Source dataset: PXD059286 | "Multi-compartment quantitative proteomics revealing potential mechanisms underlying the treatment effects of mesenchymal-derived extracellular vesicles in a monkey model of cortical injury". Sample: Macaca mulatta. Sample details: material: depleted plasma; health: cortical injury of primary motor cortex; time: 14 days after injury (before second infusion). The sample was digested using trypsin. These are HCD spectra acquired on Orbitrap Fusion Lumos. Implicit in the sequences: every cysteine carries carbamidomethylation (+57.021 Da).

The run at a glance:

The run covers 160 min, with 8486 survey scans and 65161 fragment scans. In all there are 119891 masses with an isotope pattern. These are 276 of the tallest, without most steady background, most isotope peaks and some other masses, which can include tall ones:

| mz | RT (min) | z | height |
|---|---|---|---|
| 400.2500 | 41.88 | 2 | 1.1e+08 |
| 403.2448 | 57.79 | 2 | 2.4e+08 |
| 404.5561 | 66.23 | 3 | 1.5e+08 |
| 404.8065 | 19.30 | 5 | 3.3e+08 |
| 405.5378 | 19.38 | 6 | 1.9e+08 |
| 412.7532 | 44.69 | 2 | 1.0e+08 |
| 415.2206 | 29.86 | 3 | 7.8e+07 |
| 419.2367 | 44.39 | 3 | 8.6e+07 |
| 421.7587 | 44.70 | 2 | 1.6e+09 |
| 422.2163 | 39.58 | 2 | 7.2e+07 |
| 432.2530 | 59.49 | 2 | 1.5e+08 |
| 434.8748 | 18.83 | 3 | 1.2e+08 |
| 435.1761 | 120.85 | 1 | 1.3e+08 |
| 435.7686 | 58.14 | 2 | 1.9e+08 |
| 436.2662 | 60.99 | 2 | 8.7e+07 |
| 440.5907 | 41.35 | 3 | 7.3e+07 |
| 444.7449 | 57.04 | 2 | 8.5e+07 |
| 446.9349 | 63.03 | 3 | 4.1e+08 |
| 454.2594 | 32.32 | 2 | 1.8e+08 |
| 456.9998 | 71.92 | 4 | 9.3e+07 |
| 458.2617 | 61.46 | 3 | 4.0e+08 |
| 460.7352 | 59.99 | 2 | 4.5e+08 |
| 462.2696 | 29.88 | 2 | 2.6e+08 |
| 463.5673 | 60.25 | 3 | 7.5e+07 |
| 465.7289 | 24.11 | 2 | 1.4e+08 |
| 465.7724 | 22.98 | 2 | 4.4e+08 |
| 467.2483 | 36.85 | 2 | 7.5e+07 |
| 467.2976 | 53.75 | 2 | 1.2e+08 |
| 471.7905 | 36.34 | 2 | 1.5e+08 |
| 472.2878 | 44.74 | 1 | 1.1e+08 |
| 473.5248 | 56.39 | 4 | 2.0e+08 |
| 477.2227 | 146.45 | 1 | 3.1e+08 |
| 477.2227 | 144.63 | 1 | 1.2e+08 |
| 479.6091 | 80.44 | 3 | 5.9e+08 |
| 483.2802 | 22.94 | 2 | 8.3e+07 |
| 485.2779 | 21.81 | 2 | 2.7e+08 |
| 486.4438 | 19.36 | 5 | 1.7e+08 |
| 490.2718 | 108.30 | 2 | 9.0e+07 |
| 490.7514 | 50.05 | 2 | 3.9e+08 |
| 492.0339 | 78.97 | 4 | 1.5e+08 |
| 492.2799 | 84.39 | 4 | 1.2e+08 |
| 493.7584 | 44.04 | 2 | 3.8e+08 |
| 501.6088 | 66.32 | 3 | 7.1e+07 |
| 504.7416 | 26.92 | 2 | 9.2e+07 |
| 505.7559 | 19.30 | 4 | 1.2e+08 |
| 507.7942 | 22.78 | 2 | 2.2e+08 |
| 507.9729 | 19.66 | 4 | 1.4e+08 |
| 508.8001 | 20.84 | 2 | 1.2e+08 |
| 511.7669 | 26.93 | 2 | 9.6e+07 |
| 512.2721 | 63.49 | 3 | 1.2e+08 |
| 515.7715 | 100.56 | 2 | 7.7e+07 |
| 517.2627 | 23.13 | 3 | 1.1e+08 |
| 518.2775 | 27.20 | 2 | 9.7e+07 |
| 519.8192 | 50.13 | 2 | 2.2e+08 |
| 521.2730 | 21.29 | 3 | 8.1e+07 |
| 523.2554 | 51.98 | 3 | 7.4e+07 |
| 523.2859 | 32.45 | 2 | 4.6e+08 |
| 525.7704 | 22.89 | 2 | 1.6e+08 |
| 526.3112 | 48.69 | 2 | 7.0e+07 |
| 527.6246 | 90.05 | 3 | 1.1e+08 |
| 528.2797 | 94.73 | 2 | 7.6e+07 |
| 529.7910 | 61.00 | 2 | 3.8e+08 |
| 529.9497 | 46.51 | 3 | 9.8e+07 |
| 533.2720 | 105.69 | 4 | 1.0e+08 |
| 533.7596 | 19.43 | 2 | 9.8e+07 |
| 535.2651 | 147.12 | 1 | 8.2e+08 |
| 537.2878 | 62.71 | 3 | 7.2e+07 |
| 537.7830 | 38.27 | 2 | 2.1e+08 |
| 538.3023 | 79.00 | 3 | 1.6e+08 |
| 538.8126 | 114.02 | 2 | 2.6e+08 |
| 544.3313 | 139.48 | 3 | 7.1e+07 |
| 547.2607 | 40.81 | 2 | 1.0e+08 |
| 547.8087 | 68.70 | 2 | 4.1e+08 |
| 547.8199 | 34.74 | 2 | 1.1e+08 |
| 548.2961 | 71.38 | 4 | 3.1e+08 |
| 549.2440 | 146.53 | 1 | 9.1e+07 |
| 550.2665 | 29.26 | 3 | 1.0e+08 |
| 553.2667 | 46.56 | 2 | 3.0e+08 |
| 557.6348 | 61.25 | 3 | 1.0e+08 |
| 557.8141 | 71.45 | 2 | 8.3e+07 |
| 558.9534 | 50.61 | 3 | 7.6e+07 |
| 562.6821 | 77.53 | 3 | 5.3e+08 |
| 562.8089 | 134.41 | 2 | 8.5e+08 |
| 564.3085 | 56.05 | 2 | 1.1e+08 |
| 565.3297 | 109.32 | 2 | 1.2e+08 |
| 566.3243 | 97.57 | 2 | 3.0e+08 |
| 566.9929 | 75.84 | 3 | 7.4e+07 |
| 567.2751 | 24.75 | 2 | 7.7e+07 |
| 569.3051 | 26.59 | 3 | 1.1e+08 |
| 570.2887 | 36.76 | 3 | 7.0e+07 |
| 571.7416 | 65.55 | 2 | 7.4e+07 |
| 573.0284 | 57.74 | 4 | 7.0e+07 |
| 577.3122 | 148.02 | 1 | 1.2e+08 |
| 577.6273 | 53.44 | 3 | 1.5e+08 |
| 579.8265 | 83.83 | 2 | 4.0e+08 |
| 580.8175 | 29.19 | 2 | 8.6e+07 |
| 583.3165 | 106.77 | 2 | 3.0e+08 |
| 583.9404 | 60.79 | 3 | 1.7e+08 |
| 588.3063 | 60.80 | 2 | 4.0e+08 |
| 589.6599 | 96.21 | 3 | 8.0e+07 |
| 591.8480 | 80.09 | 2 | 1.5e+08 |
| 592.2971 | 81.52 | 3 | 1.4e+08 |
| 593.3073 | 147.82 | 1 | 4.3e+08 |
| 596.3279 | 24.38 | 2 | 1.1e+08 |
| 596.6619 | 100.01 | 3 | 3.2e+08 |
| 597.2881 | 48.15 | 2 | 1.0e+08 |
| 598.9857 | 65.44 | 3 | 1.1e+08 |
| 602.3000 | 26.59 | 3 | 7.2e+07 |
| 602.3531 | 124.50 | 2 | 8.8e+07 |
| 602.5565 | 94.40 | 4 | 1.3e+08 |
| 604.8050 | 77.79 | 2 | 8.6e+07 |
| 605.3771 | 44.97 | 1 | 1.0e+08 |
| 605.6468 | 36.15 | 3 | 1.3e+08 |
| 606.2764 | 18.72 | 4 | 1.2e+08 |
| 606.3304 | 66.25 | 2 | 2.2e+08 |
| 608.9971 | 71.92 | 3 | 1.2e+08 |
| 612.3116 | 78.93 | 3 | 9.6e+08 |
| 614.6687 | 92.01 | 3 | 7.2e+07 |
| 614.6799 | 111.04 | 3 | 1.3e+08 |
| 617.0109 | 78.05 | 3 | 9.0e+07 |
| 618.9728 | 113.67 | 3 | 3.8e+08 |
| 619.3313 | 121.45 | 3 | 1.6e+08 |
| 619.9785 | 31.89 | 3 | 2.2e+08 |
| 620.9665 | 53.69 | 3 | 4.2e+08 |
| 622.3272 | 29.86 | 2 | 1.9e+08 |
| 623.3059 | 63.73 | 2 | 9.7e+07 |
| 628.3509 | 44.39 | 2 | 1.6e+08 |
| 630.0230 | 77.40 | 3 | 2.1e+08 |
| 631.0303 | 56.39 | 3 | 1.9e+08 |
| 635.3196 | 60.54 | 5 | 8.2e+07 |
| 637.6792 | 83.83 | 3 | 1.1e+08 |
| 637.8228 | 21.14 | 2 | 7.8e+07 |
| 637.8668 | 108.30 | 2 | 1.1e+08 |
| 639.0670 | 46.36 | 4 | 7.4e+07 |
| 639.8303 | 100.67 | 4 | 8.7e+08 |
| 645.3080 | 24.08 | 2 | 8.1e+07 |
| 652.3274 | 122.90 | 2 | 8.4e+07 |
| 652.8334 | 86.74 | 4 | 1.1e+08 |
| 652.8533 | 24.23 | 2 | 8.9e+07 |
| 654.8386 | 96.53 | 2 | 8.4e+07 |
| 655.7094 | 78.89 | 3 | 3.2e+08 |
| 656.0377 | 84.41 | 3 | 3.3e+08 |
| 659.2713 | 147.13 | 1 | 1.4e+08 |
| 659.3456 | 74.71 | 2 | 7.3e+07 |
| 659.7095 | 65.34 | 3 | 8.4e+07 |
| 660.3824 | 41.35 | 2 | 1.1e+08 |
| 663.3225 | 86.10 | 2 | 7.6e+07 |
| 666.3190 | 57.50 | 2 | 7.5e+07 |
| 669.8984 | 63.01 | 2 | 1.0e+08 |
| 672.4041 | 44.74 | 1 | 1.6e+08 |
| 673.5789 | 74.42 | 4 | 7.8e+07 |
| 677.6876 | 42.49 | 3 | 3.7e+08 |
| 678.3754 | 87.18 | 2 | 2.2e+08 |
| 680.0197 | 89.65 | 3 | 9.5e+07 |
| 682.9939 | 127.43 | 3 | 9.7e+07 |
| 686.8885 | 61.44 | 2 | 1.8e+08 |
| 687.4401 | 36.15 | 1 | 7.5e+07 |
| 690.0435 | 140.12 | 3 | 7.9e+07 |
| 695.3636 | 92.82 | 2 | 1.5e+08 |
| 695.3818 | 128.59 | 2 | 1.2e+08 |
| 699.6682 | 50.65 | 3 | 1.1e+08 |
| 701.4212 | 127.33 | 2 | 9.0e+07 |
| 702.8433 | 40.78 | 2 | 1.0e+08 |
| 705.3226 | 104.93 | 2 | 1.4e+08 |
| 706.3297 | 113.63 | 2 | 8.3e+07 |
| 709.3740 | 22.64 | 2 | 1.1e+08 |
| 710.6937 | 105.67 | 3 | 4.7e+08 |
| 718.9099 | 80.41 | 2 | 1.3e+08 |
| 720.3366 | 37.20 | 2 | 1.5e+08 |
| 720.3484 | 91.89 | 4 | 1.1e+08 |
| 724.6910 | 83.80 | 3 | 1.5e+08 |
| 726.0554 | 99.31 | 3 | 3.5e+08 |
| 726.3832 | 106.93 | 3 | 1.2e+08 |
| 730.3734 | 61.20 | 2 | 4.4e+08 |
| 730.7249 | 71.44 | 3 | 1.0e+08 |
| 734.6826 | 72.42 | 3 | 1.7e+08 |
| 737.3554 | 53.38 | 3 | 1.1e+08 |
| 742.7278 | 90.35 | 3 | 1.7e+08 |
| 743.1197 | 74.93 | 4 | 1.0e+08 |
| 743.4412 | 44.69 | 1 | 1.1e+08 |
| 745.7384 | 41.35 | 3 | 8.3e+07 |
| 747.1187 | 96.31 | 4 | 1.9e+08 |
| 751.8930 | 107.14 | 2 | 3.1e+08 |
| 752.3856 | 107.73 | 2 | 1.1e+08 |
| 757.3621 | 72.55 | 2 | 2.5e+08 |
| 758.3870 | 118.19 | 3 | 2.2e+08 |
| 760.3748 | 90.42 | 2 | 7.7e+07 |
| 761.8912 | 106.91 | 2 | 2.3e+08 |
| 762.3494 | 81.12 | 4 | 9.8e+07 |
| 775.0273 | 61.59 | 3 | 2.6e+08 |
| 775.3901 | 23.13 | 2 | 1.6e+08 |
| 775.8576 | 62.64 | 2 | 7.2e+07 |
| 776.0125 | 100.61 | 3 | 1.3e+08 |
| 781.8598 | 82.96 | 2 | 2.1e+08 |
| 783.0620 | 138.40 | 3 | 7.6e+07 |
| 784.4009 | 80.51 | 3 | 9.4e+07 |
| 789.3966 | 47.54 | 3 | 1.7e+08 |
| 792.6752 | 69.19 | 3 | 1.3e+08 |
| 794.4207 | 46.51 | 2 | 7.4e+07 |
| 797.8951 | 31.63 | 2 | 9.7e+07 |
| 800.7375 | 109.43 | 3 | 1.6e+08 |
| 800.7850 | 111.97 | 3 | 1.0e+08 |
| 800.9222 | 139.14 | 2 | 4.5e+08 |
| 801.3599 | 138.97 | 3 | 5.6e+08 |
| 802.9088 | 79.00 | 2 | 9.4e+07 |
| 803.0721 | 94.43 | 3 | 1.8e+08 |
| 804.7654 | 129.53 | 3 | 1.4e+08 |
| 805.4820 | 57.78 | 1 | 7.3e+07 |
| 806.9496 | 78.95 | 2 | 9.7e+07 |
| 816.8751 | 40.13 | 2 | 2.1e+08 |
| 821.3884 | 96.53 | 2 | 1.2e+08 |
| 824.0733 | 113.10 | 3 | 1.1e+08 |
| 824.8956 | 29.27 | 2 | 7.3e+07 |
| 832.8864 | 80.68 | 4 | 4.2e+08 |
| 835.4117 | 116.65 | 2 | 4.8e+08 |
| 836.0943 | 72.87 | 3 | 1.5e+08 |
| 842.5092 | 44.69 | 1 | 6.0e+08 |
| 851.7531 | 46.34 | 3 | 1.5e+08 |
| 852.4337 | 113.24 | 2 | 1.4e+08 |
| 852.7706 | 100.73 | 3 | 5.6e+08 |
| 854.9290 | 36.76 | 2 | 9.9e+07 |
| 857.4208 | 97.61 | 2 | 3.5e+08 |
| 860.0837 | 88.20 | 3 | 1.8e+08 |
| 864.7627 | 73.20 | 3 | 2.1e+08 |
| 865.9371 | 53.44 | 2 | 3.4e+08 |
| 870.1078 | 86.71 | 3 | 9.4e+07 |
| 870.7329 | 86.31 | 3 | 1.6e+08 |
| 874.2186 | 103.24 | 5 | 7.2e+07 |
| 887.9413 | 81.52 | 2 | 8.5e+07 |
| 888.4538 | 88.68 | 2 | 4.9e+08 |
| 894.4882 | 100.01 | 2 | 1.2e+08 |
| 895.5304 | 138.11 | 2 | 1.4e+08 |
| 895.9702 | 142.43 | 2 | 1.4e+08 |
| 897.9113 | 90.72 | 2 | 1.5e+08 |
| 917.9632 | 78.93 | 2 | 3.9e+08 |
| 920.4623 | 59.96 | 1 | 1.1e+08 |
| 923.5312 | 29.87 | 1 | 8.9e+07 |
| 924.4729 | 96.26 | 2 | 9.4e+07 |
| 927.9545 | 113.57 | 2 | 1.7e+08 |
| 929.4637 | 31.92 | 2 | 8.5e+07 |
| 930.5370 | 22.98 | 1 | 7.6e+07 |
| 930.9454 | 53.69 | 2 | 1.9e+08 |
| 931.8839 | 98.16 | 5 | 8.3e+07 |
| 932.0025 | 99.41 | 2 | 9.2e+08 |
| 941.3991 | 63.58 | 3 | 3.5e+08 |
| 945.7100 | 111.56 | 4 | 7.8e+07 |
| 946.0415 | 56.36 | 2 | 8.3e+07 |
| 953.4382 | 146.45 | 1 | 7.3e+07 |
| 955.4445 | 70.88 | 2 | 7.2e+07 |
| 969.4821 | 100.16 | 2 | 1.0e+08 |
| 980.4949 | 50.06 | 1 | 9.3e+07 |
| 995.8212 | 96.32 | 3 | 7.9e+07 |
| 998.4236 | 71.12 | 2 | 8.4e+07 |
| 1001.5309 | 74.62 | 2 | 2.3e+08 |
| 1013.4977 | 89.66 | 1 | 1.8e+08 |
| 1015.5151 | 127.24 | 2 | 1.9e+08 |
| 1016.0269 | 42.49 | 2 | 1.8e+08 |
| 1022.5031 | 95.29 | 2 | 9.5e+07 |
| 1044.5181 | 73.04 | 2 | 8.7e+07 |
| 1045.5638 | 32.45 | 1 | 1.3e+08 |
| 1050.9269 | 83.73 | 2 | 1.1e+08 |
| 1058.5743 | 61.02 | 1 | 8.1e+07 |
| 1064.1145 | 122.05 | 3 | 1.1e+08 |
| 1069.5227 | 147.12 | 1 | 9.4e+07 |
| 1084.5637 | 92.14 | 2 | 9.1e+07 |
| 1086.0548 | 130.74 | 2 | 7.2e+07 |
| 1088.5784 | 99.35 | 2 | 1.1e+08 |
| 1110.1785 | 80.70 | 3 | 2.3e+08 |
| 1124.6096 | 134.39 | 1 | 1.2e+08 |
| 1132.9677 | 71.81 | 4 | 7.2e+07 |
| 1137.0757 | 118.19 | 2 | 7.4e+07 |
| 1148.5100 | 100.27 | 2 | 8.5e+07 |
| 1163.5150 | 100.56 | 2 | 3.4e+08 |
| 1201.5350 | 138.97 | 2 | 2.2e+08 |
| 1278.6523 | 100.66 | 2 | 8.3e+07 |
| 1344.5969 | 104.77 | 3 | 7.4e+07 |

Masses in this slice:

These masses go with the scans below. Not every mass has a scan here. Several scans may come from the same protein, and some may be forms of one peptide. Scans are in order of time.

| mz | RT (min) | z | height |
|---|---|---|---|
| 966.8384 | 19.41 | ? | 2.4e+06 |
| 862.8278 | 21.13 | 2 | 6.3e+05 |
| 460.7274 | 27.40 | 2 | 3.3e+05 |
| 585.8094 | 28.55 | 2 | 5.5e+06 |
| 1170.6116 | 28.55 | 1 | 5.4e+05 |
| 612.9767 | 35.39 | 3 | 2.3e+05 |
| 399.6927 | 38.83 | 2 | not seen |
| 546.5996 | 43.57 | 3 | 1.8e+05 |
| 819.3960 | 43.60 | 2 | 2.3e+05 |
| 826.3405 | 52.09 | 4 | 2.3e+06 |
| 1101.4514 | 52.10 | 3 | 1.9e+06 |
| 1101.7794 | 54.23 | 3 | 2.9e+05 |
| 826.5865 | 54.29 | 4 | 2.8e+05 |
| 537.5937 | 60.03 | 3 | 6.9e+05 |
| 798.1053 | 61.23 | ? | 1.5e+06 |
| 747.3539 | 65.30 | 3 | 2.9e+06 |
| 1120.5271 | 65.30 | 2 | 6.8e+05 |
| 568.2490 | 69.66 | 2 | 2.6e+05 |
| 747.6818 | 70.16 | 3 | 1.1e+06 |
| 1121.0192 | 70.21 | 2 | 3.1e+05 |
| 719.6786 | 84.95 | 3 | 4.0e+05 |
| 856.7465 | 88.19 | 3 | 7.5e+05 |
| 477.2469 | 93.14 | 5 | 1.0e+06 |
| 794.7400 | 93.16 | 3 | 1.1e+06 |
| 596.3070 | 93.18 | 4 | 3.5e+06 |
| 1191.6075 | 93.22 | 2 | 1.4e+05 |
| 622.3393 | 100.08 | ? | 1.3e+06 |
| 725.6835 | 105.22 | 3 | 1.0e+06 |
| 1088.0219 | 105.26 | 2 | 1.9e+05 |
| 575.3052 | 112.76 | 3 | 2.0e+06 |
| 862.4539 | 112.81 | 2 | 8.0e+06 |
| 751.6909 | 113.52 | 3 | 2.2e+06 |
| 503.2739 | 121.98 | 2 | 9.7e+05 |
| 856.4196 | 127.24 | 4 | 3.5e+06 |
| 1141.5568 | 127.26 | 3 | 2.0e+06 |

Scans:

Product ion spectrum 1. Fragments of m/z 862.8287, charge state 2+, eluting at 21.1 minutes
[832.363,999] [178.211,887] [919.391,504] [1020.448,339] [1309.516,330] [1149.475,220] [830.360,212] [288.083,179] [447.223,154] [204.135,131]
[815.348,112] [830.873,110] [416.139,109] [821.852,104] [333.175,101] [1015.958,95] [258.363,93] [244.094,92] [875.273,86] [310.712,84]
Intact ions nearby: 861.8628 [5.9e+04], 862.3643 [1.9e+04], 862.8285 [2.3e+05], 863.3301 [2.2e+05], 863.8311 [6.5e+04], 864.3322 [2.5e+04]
Marked peaks:
204.14  y2 +GK
333.18  y3 +E
447.22  y4 +N
832.36  y7 +PCQ
919.39  y8 +S
1020.45  y9 +T
1149.48  y10 +E
1309.52  y11 +C
288.08  b3 +DGD
416.14  b4 +Q
815.35  y7-NH3
875.27  b8-H2O
244.09  int. DQ
Call: DGDQCETSPCQNEGK (99%)

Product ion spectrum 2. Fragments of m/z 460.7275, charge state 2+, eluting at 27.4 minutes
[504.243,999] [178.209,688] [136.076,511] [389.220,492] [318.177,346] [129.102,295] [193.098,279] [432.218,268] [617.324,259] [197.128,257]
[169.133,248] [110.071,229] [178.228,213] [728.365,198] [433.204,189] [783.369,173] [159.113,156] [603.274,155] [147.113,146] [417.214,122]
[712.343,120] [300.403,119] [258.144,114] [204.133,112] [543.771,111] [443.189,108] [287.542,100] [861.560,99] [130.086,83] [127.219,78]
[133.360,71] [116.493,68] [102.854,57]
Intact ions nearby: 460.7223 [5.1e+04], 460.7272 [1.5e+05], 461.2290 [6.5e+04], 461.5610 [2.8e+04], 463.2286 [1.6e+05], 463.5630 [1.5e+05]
Marked peaks:
147.11  y1 +K
204.13  y2 +G
318.18  y3 +N
433.20  y4 +D
504.24  y5 +A
617.32  y6 +L
432.22  y8^2 +YT[Dehydrated]
417.21  b4
603.27  b6 +AD
129.10  y1-H2O
130.09  y1-NH3
193.10  a2
389.22  a4
169.13  int. T[Dehydrated]L-CO
197.13  int. T[Dehydrated]L
136.08  imm. Y
Call: GYT[Dehydrated]LADNGK (85%); anything else (15%)

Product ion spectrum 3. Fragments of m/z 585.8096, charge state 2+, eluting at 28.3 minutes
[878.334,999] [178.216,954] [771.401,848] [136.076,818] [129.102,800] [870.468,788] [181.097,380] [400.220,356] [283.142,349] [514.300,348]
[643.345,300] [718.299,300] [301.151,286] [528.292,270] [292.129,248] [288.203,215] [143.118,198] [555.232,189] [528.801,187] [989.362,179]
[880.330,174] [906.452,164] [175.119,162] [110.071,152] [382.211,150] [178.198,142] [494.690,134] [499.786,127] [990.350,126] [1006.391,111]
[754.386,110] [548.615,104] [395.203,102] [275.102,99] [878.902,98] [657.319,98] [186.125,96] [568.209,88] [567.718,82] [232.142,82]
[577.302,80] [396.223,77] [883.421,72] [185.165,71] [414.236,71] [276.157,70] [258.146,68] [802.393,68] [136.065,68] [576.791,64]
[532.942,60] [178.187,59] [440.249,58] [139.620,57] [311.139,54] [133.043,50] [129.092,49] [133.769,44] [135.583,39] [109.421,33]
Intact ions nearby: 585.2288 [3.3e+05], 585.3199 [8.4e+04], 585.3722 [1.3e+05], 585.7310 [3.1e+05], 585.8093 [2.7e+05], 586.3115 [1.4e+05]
Marked peaks:
175.12  y1 +R
288.20  y2 +L
514.30  y4 +PE
643.35  y5 +E
771.40  y6 +Q
870.47  y7 +V
499.79  y8^2 +K
528.29  y9^2 +G
301.15  b3 +DGK
400.22  b4 +V
657.32  b6 +QE
883.42  b8 +PE
283.14  b3-H2O
382.21  b4-H2O
577.30  prec-NH3^2
Call: DGKVQEPELR (99%)
Probably mixed in: YQCYCYGR (2+, m/z 585.23): y2 232.14, b2 292.13, y3 395.20, y4 555.23, y5 718.30, y6 878.33, y7 1006.39

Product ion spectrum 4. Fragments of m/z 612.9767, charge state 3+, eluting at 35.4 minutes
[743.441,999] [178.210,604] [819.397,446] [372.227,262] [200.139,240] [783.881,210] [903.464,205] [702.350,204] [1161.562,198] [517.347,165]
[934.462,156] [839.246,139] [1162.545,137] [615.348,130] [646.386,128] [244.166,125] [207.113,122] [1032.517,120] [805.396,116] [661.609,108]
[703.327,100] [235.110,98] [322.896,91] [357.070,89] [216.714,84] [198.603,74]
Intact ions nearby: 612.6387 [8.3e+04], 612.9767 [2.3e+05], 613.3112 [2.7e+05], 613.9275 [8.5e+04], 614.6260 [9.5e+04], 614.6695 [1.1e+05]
Marked peaks:
517.35  y4
646.39  y5 +E
743.44  y6 +P
372.23  y6^2
903.46  y7 +C
1032.52  y8 +E
1161.56  y9 +E
702.35  y11^2 +LE
783.88  y12^2 +Y
819.40  y13^2 +A
200.14  b2 +AK
805.40  b7
934.46  b8 +E
207.11  int. AY-CO
235.11  int. AY
Call: AKAYLEEECPETLRK (99%)

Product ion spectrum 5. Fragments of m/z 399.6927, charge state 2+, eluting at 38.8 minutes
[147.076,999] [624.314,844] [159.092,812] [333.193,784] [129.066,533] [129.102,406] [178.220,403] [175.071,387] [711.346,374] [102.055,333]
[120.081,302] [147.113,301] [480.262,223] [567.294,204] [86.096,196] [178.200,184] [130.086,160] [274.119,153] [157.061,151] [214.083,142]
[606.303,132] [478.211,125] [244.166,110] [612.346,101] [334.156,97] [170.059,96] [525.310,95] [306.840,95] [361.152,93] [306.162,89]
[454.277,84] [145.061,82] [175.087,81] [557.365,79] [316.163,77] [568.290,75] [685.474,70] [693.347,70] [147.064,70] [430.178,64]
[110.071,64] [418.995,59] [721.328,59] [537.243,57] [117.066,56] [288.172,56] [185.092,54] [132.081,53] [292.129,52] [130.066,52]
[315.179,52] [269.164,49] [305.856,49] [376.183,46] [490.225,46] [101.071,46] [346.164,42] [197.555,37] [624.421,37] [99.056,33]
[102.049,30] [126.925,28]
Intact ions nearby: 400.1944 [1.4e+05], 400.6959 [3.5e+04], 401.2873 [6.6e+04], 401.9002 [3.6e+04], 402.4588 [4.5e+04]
Marked peaks:
147.11  y1 +K
333.19  y2 +W
480.26  y3 +F
567.29  y4 +S
624.31  y5 +G
711.35  y6 +S
175.07  b2 +SS
129.10  y1-H2O
130.09  y1-NH3
315.18  y2-H2O
316.16  y2-NH3
606.30  y5-H2O
157.06  b2-H2O
214.08  b3-H2O
147.08  a2
117.07  int. SG-CO
145.06  int. SG
274.12  int. GSF-H2O
292.13  int. GSF
306.16  int. FW-CO
334.16  int. FW
478.21  int. GSFW
120.08  imm. F
159.09  imm. W
Call: SSGSFWK (99%)

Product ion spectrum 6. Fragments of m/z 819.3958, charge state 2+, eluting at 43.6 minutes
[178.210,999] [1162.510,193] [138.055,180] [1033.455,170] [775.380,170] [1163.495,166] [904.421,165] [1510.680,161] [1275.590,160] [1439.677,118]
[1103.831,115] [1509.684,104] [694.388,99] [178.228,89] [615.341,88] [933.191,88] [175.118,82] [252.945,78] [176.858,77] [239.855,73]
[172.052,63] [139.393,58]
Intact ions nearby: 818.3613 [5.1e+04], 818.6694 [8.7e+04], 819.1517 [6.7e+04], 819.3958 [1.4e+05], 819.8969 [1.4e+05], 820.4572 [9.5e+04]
Marked peaks:
175.12  y1 +R
615.34  y5
775.38  y6 +C
904.42  y7 +E
1033.46  y8 +E
1162.51  y9 +E
1275.59  y10 +L
1509.68  y12 +AY
1510.68  y12 13C
Call: KAYLEEECPETLR (99%)

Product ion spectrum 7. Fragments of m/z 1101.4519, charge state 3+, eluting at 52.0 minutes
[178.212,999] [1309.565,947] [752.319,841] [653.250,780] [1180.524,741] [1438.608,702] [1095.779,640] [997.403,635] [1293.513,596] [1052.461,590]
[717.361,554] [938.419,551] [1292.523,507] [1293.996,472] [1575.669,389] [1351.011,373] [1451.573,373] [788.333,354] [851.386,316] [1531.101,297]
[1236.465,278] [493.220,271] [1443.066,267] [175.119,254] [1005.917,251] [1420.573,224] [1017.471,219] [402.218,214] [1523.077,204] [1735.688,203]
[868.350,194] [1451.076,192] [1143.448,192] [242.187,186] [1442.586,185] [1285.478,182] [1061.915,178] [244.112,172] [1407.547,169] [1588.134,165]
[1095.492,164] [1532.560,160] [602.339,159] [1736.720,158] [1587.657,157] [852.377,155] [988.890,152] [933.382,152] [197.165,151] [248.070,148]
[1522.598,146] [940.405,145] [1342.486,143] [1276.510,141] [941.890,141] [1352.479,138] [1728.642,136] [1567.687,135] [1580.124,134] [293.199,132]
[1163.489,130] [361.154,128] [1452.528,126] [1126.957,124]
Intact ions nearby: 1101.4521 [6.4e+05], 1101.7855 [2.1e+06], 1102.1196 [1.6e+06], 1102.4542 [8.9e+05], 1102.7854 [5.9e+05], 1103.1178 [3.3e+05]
Marked peaks:
175.12  y1 +R
493.22  y4 +SCA
653.25  y5 +C
752.32  y6 +V
851.39  y7 +V
938.42  y8 +S
1052.46  y9 +N
1180.52  y10 +Q
1309.57  y11 +E
1438.61  y12 +E
1575.67  y13 +H
788.33  y13^2
1735.69  y14 +C
868.35  y14^2
941.89  y15^2 +F
1005.92  y16^2 +Q
1143.45  y18^2 +CD
1236.47  y20^2 +GE
1293.51  y21^2 +N
1351.01  y22^2 +D
1407.55  y23^2 +L
1451.08  y24^2 +S
1531.10  y25^2 +C
242.19  b2 +KL
402.22  b3 +C
602.34  b5 +SL
717.36  b6 +D
1017.47  b9 +NGE
1292.52  b11 +CD
1420.57  b12 +Q
997.40  b16^2
1061.92  b17^2 +E
1163.49  y10-NH3
933.38  y15-NH3^2
1342.49  y22-NH3^2
1522.60  y25-NH3^2
988.89  b16-NH3^2
1095.78  prec-NH3^3
248.07  int. CS
361.15  int. LCS
1451.57  y24^2 13C
Call: KLCSLDNGECDQFCHEEQNSVVCSCAR (99%)

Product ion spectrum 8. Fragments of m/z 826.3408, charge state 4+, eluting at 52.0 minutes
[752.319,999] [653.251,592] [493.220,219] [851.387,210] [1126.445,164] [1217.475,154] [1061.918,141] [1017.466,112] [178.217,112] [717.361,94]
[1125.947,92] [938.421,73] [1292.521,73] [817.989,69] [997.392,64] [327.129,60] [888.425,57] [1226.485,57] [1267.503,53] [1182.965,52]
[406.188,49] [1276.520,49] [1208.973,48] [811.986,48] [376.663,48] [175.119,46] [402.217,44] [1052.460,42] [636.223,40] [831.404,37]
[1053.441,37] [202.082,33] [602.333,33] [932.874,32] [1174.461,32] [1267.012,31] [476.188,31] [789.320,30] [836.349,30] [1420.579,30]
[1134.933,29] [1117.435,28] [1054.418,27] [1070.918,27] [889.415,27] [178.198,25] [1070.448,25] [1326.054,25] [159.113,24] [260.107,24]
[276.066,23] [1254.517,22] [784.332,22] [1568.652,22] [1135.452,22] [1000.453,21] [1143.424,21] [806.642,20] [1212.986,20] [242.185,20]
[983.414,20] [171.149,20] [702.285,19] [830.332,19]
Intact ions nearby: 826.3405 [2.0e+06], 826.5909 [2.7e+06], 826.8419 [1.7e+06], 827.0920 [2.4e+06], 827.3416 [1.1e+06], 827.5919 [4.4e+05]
The same neutral mass as scan 7, in a different charge state and at about the same time. The peaks in common include that scan's b17^2, y1, y4, y5, y6, y7, y8 and y9.
Marked peaks:
175.12  y1 +R
406.19  y3 +CA
493.22  y4 +S
653.25  y5 +C
327.13  y5^2
752.32  y6 +V
376.66  y6^2
851.39  y7 +V
938.42  y8 +S
1052.46  y9 +N
242.19  b2 +KL
402.22  b3 +C
602.33  b5 +SL
717.36  b6 +D
831.40  b7 +N
888.43  b8 +G
1017.47  b9 +E
1292.52  b11 +CD
1420.58  b12 +Q
784.33  b13^2 +F
932.87  b15^2 +CH
997.39  b16^2 +E
1061.92  b17^2 +E
1125.95  b18^2 +Q
1182.97  b19^2 +N
1226.49  b20^2 +S
817.99  b20^3
476.19  y4-NH3
636.22  y5-NH3
1054.42  y17-H2O^2
1134.93  y18-NH3^2
702.29  b12-NH3^2
1117.44  b18-NH3^2
1174.46  b19-NH3^2
1217.48  b20-H2O^2
1267.01  b21-H2O^2
1267.50  b21-NH3^2
202.08  int. NS
260.11  int. VC
276.07  int. CD
1126.45  b18^2 13C
Call: KLCSLDNGECDQFCHEEQNSVVCSCAR (99%)

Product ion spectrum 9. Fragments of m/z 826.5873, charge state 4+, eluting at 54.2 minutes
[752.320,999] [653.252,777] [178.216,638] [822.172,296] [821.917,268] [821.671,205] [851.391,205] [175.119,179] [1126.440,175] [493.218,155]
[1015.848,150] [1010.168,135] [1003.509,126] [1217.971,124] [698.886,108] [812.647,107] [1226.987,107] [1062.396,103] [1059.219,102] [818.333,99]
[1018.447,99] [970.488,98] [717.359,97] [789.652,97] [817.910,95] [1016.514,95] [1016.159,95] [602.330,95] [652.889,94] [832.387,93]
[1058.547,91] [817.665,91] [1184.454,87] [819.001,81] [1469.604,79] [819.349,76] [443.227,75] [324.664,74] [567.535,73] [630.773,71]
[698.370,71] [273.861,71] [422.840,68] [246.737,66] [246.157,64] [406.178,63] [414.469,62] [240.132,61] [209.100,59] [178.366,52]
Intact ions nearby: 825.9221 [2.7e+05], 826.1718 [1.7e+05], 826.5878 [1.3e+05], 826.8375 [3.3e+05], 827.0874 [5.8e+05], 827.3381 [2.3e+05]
Compared with scan 8, this peptide measures about 0.99 Da heavier. The peaks in common include that scan's b5, b6, y1, y4, y5, y6 and y7. Moved by the same mass, divided by the ion's charge: that scan's b7 to 832.39, b9 to 1018.45, b17^2 to 1062.40, b18^2 to 1126.44, b20^2 to 1226.99.
Marked peaks:
175.12  y1 +R
246.16  y2 +A
493.22  y4 +SC
653.25  y5 +C
752.32  y6 +V
851.39  y7 +V
602.33  b5
717.36  b6 +D
832.39  b7 +N[Deamidated]
1018.45  b9 +GE
1062.40  b17^2
1126.44  b18^2 +Q
1226.99  b20^2 +NS
818.33  b20^3
1217.97  b20-H2O^2
Call: KLCSLDN[Deamidated]GECDQFCHEEQNSVVCSCAR (90%)

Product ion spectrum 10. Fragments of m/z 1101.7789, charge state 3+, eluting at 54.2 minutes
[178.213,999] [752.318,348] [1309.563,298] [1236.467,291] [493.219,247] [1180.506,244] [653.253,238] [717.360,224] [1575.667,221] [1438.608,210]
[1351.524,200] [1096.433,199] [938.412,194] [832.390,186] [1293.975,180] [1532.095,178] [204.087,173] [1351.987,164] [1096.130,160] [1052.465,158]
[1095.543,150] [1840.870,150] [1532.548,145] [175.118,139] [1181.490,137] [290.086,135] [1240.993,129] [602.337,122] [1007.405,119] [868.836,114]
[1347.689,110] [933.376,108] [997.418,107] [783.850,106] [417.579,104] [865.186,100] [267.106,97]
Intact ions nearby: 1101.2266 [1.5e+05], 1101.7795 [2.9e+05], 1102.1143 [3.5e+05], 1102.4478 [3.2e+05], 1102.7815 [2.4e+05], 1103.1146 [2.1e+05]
The same neutral mass as scan 9, in a different charge state and at about the same time. Shared peaks include scan 9's b5, b6, b7, y1, y4, y5 and y6.
Marked peaks:
175.12  y1 +R
493.22  y4 +SCA
653.25  y5 +C
752.32  y6 +V
938.41  y8 +SV
1052.47  y9 +N
1180.51  y10 +Q
1309.56  y11 +E
1438.61  y12 +E
1575.67  y13 +H
1236.47  y20^2
1293.98  y21^2 +N[Deamidated]
1351.52  y22^2 +D
602.34  b5
717.36  b6 +D
832.39  b7 +N[Deamidated]
933.38  b15^2
997.42  y16-NH3^2
Call: KLCSLDN[Deamidated]GECDQFCHEEQNSVVCSCAR (98%)

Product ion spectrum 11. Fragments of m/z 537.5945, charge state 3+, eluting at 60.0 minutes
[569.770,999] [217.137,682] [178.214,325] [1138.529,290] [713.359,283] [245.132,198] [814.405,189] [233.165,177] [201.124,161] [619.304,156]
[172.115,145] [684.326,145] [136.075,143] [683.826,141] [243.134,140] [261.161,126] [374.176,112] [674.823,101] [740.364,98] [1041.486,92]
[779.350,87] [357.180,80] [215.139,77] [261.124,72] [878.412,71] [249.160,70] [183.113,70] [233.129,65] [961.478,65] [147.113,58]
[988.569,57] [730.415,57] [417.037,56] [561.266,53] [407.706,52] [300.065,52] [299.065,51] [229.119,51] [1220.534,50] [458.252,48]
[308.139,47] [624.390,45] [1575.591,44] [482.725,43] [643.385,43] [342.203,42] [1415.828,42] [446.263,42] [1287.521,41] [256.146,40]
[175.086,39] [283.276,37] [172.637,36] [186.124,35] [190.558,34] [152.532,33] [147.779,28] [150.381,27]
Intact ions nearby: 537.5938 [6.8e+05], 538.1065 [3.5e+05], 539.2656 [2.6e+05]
Marked peaks:
147.11  y1 +K
779.35  y6
878.41  y7 +V
1041.49  y8 +Y
1138.53  y9 +P
569.77  y9^2
619.30  y10^2 +V
683.83  y11^2 +E
740.36  y12^2 +L
245.13  b2 +ML
374.18  b3 +E
561.27  y9-NH3^2
674.82  y11-H2O^2
814.41  b7-H2O
217.14  a2
201.12  int. EV-CO
215.14  int. LE-CO
229.12  int. EV
233.13  int. PY-CO
243.13  int. LE
261.12  int. PY
342.20  int. LEV
136.08  imm. Y
684.33  y11^2 13C
Call: MLEVPYVDRNSCK (99%)

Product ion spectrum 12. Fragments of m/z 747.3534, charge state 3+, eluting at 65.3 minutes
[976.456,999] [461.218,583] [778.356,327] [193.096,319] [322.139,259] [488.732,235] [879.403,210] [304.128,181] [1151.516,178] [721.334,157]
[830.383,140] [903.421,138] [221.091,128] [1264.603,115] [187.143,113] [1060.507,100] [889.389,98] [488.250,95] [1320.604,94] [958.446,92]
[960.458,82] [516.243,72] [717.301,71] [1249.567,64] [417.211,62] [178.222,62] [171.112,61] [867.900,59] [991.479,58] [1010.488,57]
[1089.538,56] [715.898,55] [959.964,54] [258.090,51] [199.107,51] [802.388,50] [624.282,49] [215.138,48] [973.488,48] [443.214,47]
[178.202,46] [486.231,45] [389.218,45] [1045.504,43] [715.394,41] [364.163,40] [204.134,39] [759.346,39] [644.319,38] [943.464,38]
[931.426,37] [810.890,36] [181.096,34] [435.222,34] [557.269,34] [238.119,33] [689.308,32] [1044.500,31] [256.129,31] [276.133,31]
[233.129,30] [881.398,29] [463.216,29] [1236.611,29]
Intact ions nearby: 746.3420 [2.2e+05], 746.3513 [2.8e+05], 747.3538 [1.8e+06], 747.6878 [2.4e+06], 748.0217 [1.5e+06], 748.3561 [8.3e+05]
Marked peaks:
204.13  y2 +GK
364.16  y3 +C
461.22  y4 +P
624.28  y5 +Y
721.33  y6 +P
778.36  y7 +G
879.40  y8 +T
976.46  y9 +P
488.73  y9^2
1089.54  y10 +I
1249.57  y11 +C
1320.60  y12 +A
867.90  y16^2
903.42  y17^2 +A
959.96  y18^2 +L
1010.49  y19^2 +T
221.09  b2 +GY
322.14  b3 +T
435.22  b4 +L
991.48  b10
1151.52  b11 +C
1264.60  b12 +I
958.45  y9-H2O
304.13  b3-H2O
417.21  b4-H2O
488.25  b5-H2O
973.49  b10-H2O
193.10  a2
1236.61  a12
171.11  int. PT-CO
181.10  int. PT-H2O
187.14  int. TL-CO
199.11  int. PT
215.14  int. TL
238.12  int. PTG-H2O
256.13  int. PTG
258.09  int. PC
516.24  int. PTGPY
960.46  y18^2 13C
Call: GYTLADNGKACIPTGPYPCGK (99%)

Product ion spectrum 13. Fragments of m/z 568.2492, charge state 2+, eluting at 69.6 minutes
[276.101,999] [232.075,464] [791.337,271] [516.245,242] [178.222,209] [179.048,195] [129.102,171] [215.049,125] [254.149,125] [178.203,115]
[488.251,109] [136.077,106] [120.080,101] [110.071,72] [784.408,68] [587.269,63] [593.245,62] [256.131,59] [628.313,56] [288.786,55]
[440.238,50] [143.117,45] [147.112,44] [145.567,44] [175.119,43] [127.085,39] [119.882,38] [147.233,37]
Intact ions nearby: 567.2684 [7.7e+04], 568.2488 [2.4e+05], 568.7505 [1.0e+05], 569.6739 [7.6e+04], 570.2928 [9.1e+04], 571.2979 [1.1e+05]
Marked peaks:
179.05  y1 +C
276.10  y2 +P
593.25  y5 +GPY
791.34  y7 +PT
232.08  b2 +AC
256.13  int. PTG
516.25  int. PTGPY
136.08  imm. Y
Call: ACIPTGPYPC (99%)

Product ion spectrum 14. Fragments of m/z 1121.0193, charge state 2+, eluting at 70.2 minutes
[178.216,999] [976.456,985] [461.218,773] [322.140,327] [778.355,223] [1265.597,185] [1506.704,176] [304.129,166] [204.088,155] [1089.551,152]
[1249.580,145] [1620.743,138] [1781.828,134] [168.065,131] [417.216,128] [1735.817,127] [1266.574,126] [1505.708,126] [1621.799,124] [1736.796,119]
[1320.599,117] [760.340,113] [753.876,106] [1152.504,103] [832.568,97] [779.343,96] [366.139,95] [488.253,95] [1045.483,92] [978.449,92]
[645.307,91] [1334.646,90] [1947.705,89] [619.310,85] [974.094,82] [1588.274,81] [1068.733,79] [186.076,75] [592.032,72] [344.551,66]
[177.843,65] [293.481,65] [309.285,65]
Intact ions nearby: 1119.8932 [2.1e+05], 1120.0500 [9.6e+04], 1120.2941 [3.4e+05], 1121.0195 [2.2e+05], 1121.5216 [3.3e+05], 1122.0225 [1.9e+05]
Relative to scan 12, the neutral mass is about 0.99 Da heavier. Recurring here: that scan's b3, y4, y7, y9, y10, y11 and y12. Moved by the same mass: that scan's b11 to 1152.50, b12 to 1265.60.
Marked peaks:
461.22  y4
778.36  y7 +GPY
976.46  y9 +PT
1089.55  y10 +I
1249.58  y11 +C
1320.60  y12 +A
1505.71  y14 +GK
1620.74  y15 +N[Deamidated]
322.14  b3 +GYT
1152.50  b11
1265.60  b12 +I
304.13  b3-H2O
417.22  b4-H2O
488.25  b5-H2O
1506.70  y14 13C
Call: GYTLADN[Deamidated]GKACIPTGPYPCGK (85%); anything else (15%)

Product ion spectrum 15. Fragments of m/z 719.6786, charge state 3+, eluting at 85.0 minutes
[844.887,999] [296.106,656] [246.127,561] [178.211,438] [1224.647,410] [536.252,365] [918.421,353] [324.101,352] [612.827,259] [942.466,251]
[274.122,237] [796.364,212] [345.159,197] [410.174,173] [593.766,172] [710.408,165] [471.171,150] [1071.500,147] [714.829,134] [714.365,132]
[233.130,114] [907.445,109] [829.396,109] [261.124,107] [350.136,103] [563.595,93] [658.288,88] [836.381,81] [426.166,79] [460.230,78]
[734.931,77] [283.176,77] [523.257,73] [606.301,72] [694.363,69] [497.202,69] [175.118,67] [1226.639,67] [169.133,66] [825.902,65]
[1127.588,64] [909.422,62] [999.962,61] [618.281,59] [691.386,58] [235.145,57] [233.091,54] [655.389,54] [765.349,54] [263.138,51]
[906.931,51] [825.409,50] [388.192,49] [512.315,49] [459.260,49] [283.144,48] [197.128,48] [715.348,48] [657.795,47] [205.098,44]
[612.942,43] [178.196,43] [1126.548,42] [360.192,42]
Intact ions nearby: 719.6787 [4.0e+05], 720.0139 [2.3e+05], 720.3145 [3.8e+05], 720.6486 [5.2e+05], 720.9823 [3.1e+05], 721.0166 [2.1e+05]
Marked peaks:
175.12  y1 +R
714.37  y5
829.40  y6 +D
942.47  y7 +I
1127.59  y9 +GK
1224.65  y10 +P
612.83  y10^2
694.36  y11^2 +Y
825.41  y13^2 +DF
906.93  y14^2 +Y
274.12  b2 +CL
345.16  b3 +A
460.23  y3-H2O
246.13  a2
283.18  int. PGK
350.14  int. AYD
426.17  int. YDF
497.20  int. AYDF
Call: CLAYDFYPGKIDVHW[Oxidation]TR (70%); anything else (30%)

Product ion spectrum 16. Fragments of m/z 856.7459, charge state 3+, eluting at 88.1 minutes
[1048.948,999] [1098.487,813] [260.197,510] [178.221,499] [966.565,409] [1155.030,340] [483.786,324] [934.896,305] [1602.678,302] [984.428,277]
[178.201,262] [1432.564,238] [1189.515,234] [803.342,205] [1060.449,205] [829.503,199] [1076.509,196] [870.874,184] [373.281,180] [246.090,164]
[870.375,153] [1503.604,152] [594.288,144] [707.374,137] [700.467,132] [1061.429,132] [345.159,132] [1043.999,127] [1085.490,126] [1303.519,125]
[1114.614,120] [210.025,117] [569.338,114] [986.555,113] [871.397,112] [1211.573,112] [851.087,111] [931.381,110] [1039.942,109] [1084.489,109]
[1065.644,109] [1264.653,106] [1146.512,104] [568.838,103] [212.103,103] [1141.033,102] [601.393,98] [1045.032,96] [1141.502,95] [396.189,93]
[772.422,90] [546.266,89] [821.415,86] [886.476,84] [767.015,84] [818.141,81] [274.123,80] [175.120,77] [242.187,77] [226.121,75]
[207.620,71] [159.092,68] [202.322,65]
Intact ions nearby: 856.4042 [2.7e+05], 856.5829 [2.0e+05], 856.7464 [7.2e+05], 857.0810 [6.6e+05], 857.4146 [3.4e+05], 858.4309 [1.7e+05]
Marked peaks:
260.20  y2 +IK
373.28  y3 +I
601.39  y5 +EV
700.47  y6 +V
829.50  y7 +E
966.57  y8 +H
483.79  y8^2
1065.64  y9 +V
568.84  y10^2 +A
803.34  b7
931.38  b8 +Q
1060.45  b9 +E
1303.52  b12 +EGG
1432.56  b13 +E
1503.60  b14 +A
1602.68  b15 +V
870.38  b16^2 +H
934.90  b17^2 +E
984.43  b18^2 +V
1048.95  b19^2 +E
1098.49  b20^2 +V
1155.03  b21^2 +I
1211.57  b22^2 +I
242.19  y2-H2O
1039.94  b19-H2O^2
1146.51  b21-NH3^2
851.09  prec-NH3^3
569.34  y10^2 13C
870.87  b16^2 13C
Call: VGDRDMEQEEGGEAVHEVEVIIK (99%)

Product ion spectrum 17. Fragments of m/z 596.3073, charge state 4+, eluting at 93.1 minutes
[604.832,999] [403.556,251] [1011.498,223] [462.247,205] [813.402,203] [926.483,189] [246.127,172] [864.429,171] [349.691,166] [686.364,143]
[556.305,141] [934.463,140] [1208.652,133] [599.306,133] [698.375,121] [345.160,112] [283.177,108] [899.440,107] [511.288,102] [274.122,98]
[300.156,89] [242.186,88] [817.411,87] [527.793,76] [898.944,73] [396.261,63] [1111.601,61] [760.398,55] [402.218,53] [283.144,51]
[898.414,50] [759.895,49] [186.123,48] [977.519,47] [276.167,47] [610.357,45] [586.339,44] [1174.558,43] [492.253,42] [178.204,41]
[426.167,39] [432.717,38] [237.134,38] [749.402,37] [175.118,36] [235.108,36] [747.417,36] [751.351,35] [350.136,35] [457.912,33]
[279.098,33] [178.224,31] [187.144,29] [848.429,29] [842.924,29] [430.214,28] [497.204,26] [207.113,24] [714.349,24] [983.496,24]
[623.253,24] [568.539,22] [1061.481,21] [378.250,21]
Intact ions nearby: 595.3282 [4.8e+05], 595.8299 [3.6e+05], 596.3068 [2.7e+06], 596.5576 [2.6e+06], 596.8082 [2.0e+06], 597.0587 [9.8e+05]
Marked peaks:
175.12  y1 +R
276.17  y2 +T
462.25  y3 +W
599.31  y4 +H
300.16  y4^2
698.38  y5 +V
349.69  y5^2
813.40  y6 +D
926.48  y7 +I
527.79  y8^2 +K
1111.60  y9 +G
556.31  y9^2
1208.65  y10 +P
604.83  y10^2
403.56  y10^3
686.36  y11^2 +Y
457.91  y11^3
759.90  y12^2 +F
817.41  y13^2 +D
898.94  y14^2 +Y
934.46  y15^2 +A
714.35  y17^3 +CL
242.19  b2 +LK
402.22  b3 +C
586.34  b5 +LA
749.40  b6 +Y
864.43  b7 +D
432.72  b7^2
1011.50  b8 +F
1174.56  b9 +Y
842.92  b14^2
186.12  int. GK
207.11  int. AY-CO
235.11  int. AY
237.13  int. VH
246.13  int. CL-CO
274.12  int. CL
279.10  int. YD
283.18  int. PGK
345.16  int. CLA
350.14  int. AYD
396.26  int. PGKI
426.17  int. YDF
497.20  int. AYDF
511.29  int. PGKID
610.36  int. PGKIDV
760.40  y12^2 13C
899.44  y14^2 13C
Call: LKCLAYDFYPGKIDVHWTR (99%)

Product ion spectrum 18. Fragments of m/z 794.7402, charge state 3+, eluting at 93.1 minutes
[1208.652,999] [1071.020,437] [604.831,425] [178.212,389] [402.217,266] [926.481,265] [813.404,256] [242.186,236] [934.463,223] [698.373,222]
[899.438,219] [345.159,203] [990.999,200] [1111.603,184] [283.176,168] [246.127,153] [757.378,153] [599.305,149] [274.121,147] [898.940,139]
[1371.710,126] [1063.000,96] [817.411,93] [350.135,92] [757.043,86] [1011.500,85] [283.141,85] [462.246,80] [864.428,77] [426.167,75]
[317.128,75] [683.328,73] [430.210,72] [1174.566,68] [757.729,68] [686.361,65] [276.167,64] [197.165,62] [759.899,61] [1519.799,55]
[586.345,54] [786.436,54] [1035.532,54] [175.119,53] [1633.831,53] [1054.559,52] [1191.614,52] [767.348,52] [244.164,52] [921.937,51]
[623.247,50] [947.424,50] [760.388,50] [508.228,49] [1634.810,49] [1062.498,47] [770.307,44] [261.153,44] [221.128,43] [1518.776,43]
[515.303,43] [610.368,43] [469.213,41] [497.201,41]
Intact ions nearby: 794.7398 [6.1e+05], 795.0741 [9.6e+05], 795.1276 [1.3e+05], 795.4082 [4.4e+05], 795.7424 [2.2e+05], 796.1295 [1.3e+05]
Same neutral mass as scan 17, in a different charge state and at about the same time. Recurring here: scan 17's y9, y10, y10^2, y11^2, y12^2, y13^2, y14^2 and y15^2.
Marked peaks:
175.12  y1 +R
276.17  y2 +T
462.25  y3 +W
599.31  y4 +H
698.37  y5 +V
813.40  y6 +D
926.48  y7 +I
1111.60  y9 +GK
1208.65  y10 +P
604.83  y10^2
1371.71  y11 +Y
686.36  y11^2
1518.78  y12 +F
759.90  y12^2
1633.83  y13 +D
817.41  y13^2
898.94  y14^2 +Y
934.46  y15^2 +A
991.00  y16^2 +L
1071.02  y17^2 +C
757.04  y18^3 +K
242.19  b2 +LK
402.22  b3 +C
515.30  b4 +L
586.35  b5 +A
864.43  b7 +YD
1011.50  b8 +F
1174.57  b9 +Y
1191.61  y10-NH3
1062.50  y17-NH3^2
246.13  int. CL-CO
274.12  int. CL
283.18  int. PGK
345.16  int. CLA
350.14  int. AYD
426.17  int. YDF
497.20  int. AYDF
757.38  y18^3 13C
899.44  y14^2 13C
1063.00  y17-NH3^2 13C
Call: LKCLAYDFYPGKIDVHWTR (99%)

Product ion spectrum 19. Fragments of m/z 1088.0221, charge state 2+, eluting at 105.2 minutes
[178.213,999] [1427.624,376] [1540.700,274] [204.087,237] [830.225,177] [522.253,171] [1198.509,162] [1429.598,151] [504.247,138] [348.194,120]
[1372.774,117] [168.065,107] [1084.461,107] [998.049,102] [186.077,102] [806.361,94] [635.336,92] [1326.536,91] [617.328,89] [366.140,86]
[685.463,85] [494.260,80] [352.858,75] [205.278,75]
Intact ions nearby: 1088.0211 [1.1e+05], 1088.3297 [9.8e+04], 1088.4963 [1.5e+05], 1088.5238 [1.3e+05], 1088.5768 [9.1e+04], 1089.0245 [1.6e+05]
Marked peaks:
806.36  y7
1084.46  y9 +MF
1198.51  y10 +N
1427.62  y12 +TQ
1540.70  y13 +I
522.25  b5
635.34  b6 +I
504.25  b5-H2O
617.33  b6-H2O
494.26  a5
348.19  int. SFI
Call: LSSSFIITQNMFCAGYHAK (90%)

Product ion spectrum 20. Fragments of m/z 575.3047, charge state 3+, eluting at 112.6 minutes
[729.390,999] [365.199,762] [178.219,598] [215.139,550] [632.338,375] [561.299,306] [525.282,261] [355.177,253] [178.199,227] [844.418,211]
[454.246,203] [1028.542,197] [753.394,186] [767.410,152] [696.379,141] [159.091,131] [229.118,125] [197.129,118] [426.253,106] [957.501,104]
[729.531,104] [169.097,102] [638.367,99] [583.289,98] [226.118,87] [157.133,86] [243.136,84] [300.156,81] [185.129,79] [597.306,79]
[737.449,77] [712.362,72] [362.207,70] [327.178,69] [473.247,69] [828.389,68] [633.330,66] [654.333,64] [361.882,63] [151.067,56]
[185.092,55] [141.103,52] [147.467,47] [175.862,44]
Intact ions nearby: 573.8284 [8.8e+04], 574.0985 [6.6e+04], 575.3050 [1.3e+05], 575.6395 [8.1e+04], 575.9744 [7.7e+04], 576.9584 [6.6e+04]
Marked peaks:
362.21  y3 +NTK
561.30  y5 +AQ
632.34  y6 +A
729.39  y7 +P
365.20  y7^2
844.42  y8 +D
957.50  y9 +L
1028.54  y10 +A
243.14  b2 +EI
597.31  b5 +PAW
696.38  b6 +V
767.41  b7 +A
712.36  y7-NH3
215.14  a2
141.10  int. PA-CO
157.13  int. AL-CO
169.10  int. PA
185.13  int. AL
229.12  int. LD
300.16  int. ALD
355.18  int. PAW
454.25  int. PAWV
525.28  int. PAWVA
583.29  int. PAAQNT
638.37  int. PAWVAL
159.09  imm. W
Call: EIPAWVALDPAAQNTK (99%)

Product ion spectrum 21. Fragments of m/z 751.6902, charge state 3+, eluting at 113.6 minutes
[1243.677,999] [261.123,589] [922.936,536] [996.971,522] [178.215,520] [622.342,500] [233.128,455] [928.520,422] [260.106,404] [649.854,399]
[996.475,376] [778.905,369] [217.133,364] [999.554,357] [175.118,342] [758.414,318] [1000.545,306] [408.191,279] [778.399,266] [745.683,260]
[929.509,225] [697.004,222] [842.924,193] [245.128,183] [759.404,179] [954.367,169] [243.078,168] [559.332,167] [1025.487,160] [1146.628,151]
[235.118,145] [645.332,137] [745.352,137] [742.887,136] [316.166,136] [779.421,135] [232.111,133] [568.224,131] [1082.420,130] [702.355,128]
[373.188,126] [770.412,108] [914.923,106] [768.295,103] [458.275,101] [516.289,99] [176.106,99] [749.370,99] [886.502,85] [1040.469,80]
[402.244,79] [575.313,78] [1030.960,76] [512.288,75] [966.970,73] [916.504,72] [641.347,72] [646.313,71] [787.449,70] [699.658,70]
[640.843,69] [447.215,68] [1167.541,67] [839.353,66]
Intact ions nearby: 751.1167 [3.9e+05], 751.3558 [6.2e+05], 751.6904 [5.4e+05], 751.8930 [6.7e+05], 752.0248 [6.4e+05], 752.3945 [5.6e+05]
Marked peaks: none
Call: none found
A peptide near this m/z would explain some peaks: VCPFAGILENGAVR (2+, m/z 751.89): y1 175.12, b2 260.11, y4 402.24, y5 516.29, y6 645.33, y7 758.41, y9 928.52, y10 999.55, y11 1146.63, y12 1243.68

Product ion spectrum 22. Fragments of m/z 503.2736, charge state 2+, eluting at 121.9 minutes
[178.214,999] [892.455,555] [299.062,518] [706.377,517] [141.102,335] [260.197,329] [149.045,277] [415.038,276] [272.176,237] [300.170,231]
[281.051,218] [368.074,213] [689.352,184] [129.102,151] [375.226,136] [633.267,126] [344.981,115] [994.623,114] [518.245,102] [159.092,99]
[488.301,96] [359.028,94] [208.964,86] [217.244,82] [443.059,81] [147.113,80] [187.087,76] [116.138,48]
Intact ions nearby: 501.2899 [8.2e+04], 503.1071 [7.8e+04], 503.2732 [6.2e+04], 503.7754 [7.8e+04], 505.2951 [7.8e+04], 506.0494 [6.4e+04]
Marked peaks:
147.11  y1 +K
260.20  y2 +L
488.30  y4 +DI
518.25  b4
633.27  b5 +D
129.10  y1-H2O
300.17  y5-NH3^2
Call: CKTQDILK (70%); anything else (30%)

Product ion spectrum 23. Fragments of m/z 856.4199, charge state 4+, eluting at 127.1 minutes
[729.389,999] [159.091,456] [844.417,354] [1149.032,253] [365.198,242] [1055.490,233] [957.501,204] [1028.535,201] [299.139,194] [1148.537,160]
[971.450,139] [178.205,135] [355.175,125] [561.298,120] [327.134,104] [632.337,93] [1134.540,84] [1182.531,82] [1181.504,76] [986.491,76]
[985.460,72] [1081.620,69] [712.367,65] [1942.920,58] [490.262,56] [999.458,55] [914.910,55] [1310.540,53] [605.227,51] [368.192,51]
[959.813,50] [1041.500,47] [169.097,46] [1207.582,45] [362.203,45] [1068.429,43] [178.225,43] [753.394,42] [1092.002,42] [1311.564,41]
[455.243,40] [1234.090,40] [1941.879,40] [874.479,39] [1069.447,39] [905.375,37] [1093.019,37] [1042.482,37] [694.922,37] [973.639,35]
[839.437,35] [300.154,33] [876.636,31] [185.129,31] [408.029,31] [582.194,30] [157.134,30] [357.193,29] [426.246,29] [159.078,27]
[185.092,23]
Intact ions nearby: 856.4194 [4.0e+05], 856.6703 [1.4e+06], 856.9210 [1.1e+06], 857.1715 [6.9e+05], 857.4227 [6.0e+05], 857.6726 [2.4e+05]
Against scan 20, this peptide measures about 1698.76 Da heavier. Recurring here: scan 20's y3, y5, y6, y7, y7^2, y8, y9 and y10. Shifted by that mass: that scan's b2 to 1941.88 (b15 here).
Marked peaks:
362.20  y3 +NTK
490.26  y4 +Q
561.30  y5 +A
632.34  y6 +A
729.39  y7 +P
365.20  y7^2
844.42  y8 +D
957.50  y9 +L
1028.54  y10 +A
327.13  b2 +YY
605.23  b4 +YD
905.38  b7 +GKD
1068.43  b8 +Y
1181.50  b9 +I
914.91  b14^2
1941.88  b15 +I
971.45  b15^2
1055.49  b17^2 +PA
1148.54  b18^2 +W
712.37  y7-NH3
299.14  a2
157.13  int. AL-CO
169.10  int. PA
185.13  int. AL
300.15  int. ALD
355.18  int. PAW
357.19  int. AWV
368.19  int. PAAQ
159.09  imm. W
1149.03  b18^2 13C
Call: YYYDGKDYIEFNKEIPAWVALDPAAQNTK (99%)

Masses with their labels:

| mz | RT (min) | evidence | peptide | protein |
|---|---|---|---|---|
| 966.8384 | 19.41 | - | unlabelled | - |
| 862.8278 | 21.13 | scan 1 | DGDQCETSPCQNEGK | F10 |
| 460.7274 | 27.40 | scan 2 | GYT[Dehydrated]LADNGK | F10 |
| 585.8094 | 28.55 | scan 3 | DGKVQEPELR | AZGP1 |
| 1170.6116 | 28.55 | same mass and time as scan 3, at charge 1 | DGKVQEPELR | AZGP1 |
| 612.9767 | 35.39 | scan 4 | AKAYLEEECPETLRK | AZGP1 |
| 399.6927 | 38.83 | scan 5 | SSGSFWK | AZGP1 |
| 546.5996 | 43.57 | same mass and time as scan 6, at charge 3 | KAYLEEECPETLR | AZGP1 |
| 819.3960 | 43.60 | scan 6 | KAYLEEECPETLR | AZGP1 |
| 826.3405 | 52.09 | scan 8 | KLCSLDNGECDQFCHEEQNSVVCSCAR | F10 |
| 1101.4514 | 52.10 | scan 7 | KLCSLDNGECDQFCHEEQNSVVCSCAR | F10 |
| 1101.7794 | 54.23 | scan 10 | KLCSLDN[Deamidated]GECDQFCHEEQNSVVCSCAR | F10 |
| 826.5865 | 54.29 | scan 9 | KLCSLDN[Deamidated]GECDQFCHEEQNSVVCSCAR | F10 |
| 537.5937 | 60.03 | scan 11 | MLEVPYVDRNSCK | F10 |
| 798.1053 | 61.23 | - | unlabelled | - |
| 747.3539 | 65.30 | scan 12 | GYTLADNGKACIPTGPYPCGK | F10 |
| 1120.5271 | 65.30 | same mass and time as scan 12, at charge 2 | GYTLADNGKACIPTGPYPCGK | F10 |
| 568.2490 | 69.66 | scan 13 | ACIPTGPYPC | F10 |
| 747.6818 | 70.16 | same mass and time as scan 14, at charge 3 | GYTLADN[Deamidated]GKACIPTGPYPCGK | F10 |
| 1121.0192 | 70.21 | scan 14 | GYTLADN[Deamidated]GKACIPTGPYPCGK | F10 |
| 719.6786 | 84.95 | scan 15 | CLAYDFYPGKIDVHW[Oxidation]TR (uncertain) | AZGP1, if the peptide is right |
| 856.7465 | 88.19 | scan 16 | VGDRDMEQEEGGEAVHEVEVIIK | F10 |
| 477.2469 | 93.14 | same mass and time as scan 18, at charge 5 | LKCLAYDFYPGKIDVHWTR | AZGP1 |
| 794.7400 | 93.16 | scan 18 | LKCLAYDFYPGKIDVHWTR | AZGP1 |
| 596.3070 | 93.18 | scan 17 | LKCLAYDFYPGKIDVHWTR | AZGP1 |
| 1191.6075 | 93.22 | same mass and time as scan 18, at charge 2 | LKCLAYDFYPGKIDVHWTR | AZGP1 |
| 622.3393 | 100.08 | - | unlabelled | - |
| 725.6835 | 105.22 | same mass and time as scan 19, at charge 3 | LSSSFIITQNMFCAGYHAK | F10 |
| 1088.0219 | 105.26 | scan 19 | LSSSFIITQNMFCAGYHAK | F10 |
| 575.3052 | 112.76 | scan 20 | EIPAWVALDPAAQNTK | AZGP1 |
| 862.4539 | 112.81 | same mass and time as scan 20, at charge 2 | EIPAWVALDPAAQNTK | AZGP1 |
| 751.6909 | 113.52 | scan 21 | unlabelled | - |
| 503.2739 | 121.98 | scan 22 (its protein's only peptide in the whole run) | CKTQDILK (uncertain) | C7H14orf39, if the peptide is right (rests on one peptide) |
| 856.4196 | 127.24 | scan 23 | YYYDGKDYIEFNKEIPAWVALDPAAQNTK | AZGP1 |
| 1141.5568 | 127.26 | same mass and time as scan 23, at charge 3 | YYYDGKDYIEFNKEIPAWVALDPAAQNTK | AZGP1 |

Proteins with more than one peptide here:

- Scans 1, 2, 7, 8, 9, 10, 11, 12, 13, 14, 16 and 19: 8 peptides of Coagulation factor X (F10, F7HM21). These scans cover residues 86-100, 127-174, 288-310 and 379-410 of its 488 residues.
- Scans 3, 4, 5, 6, 17, 18, 20 and 23: 7 peptides of Zinc-alpha-2-glycoprotein (AZGP1, F6YWS9). These scans cover residues 130-165, 178-192 and 223-251 of its 322 residues. Scan 15 may belong here too.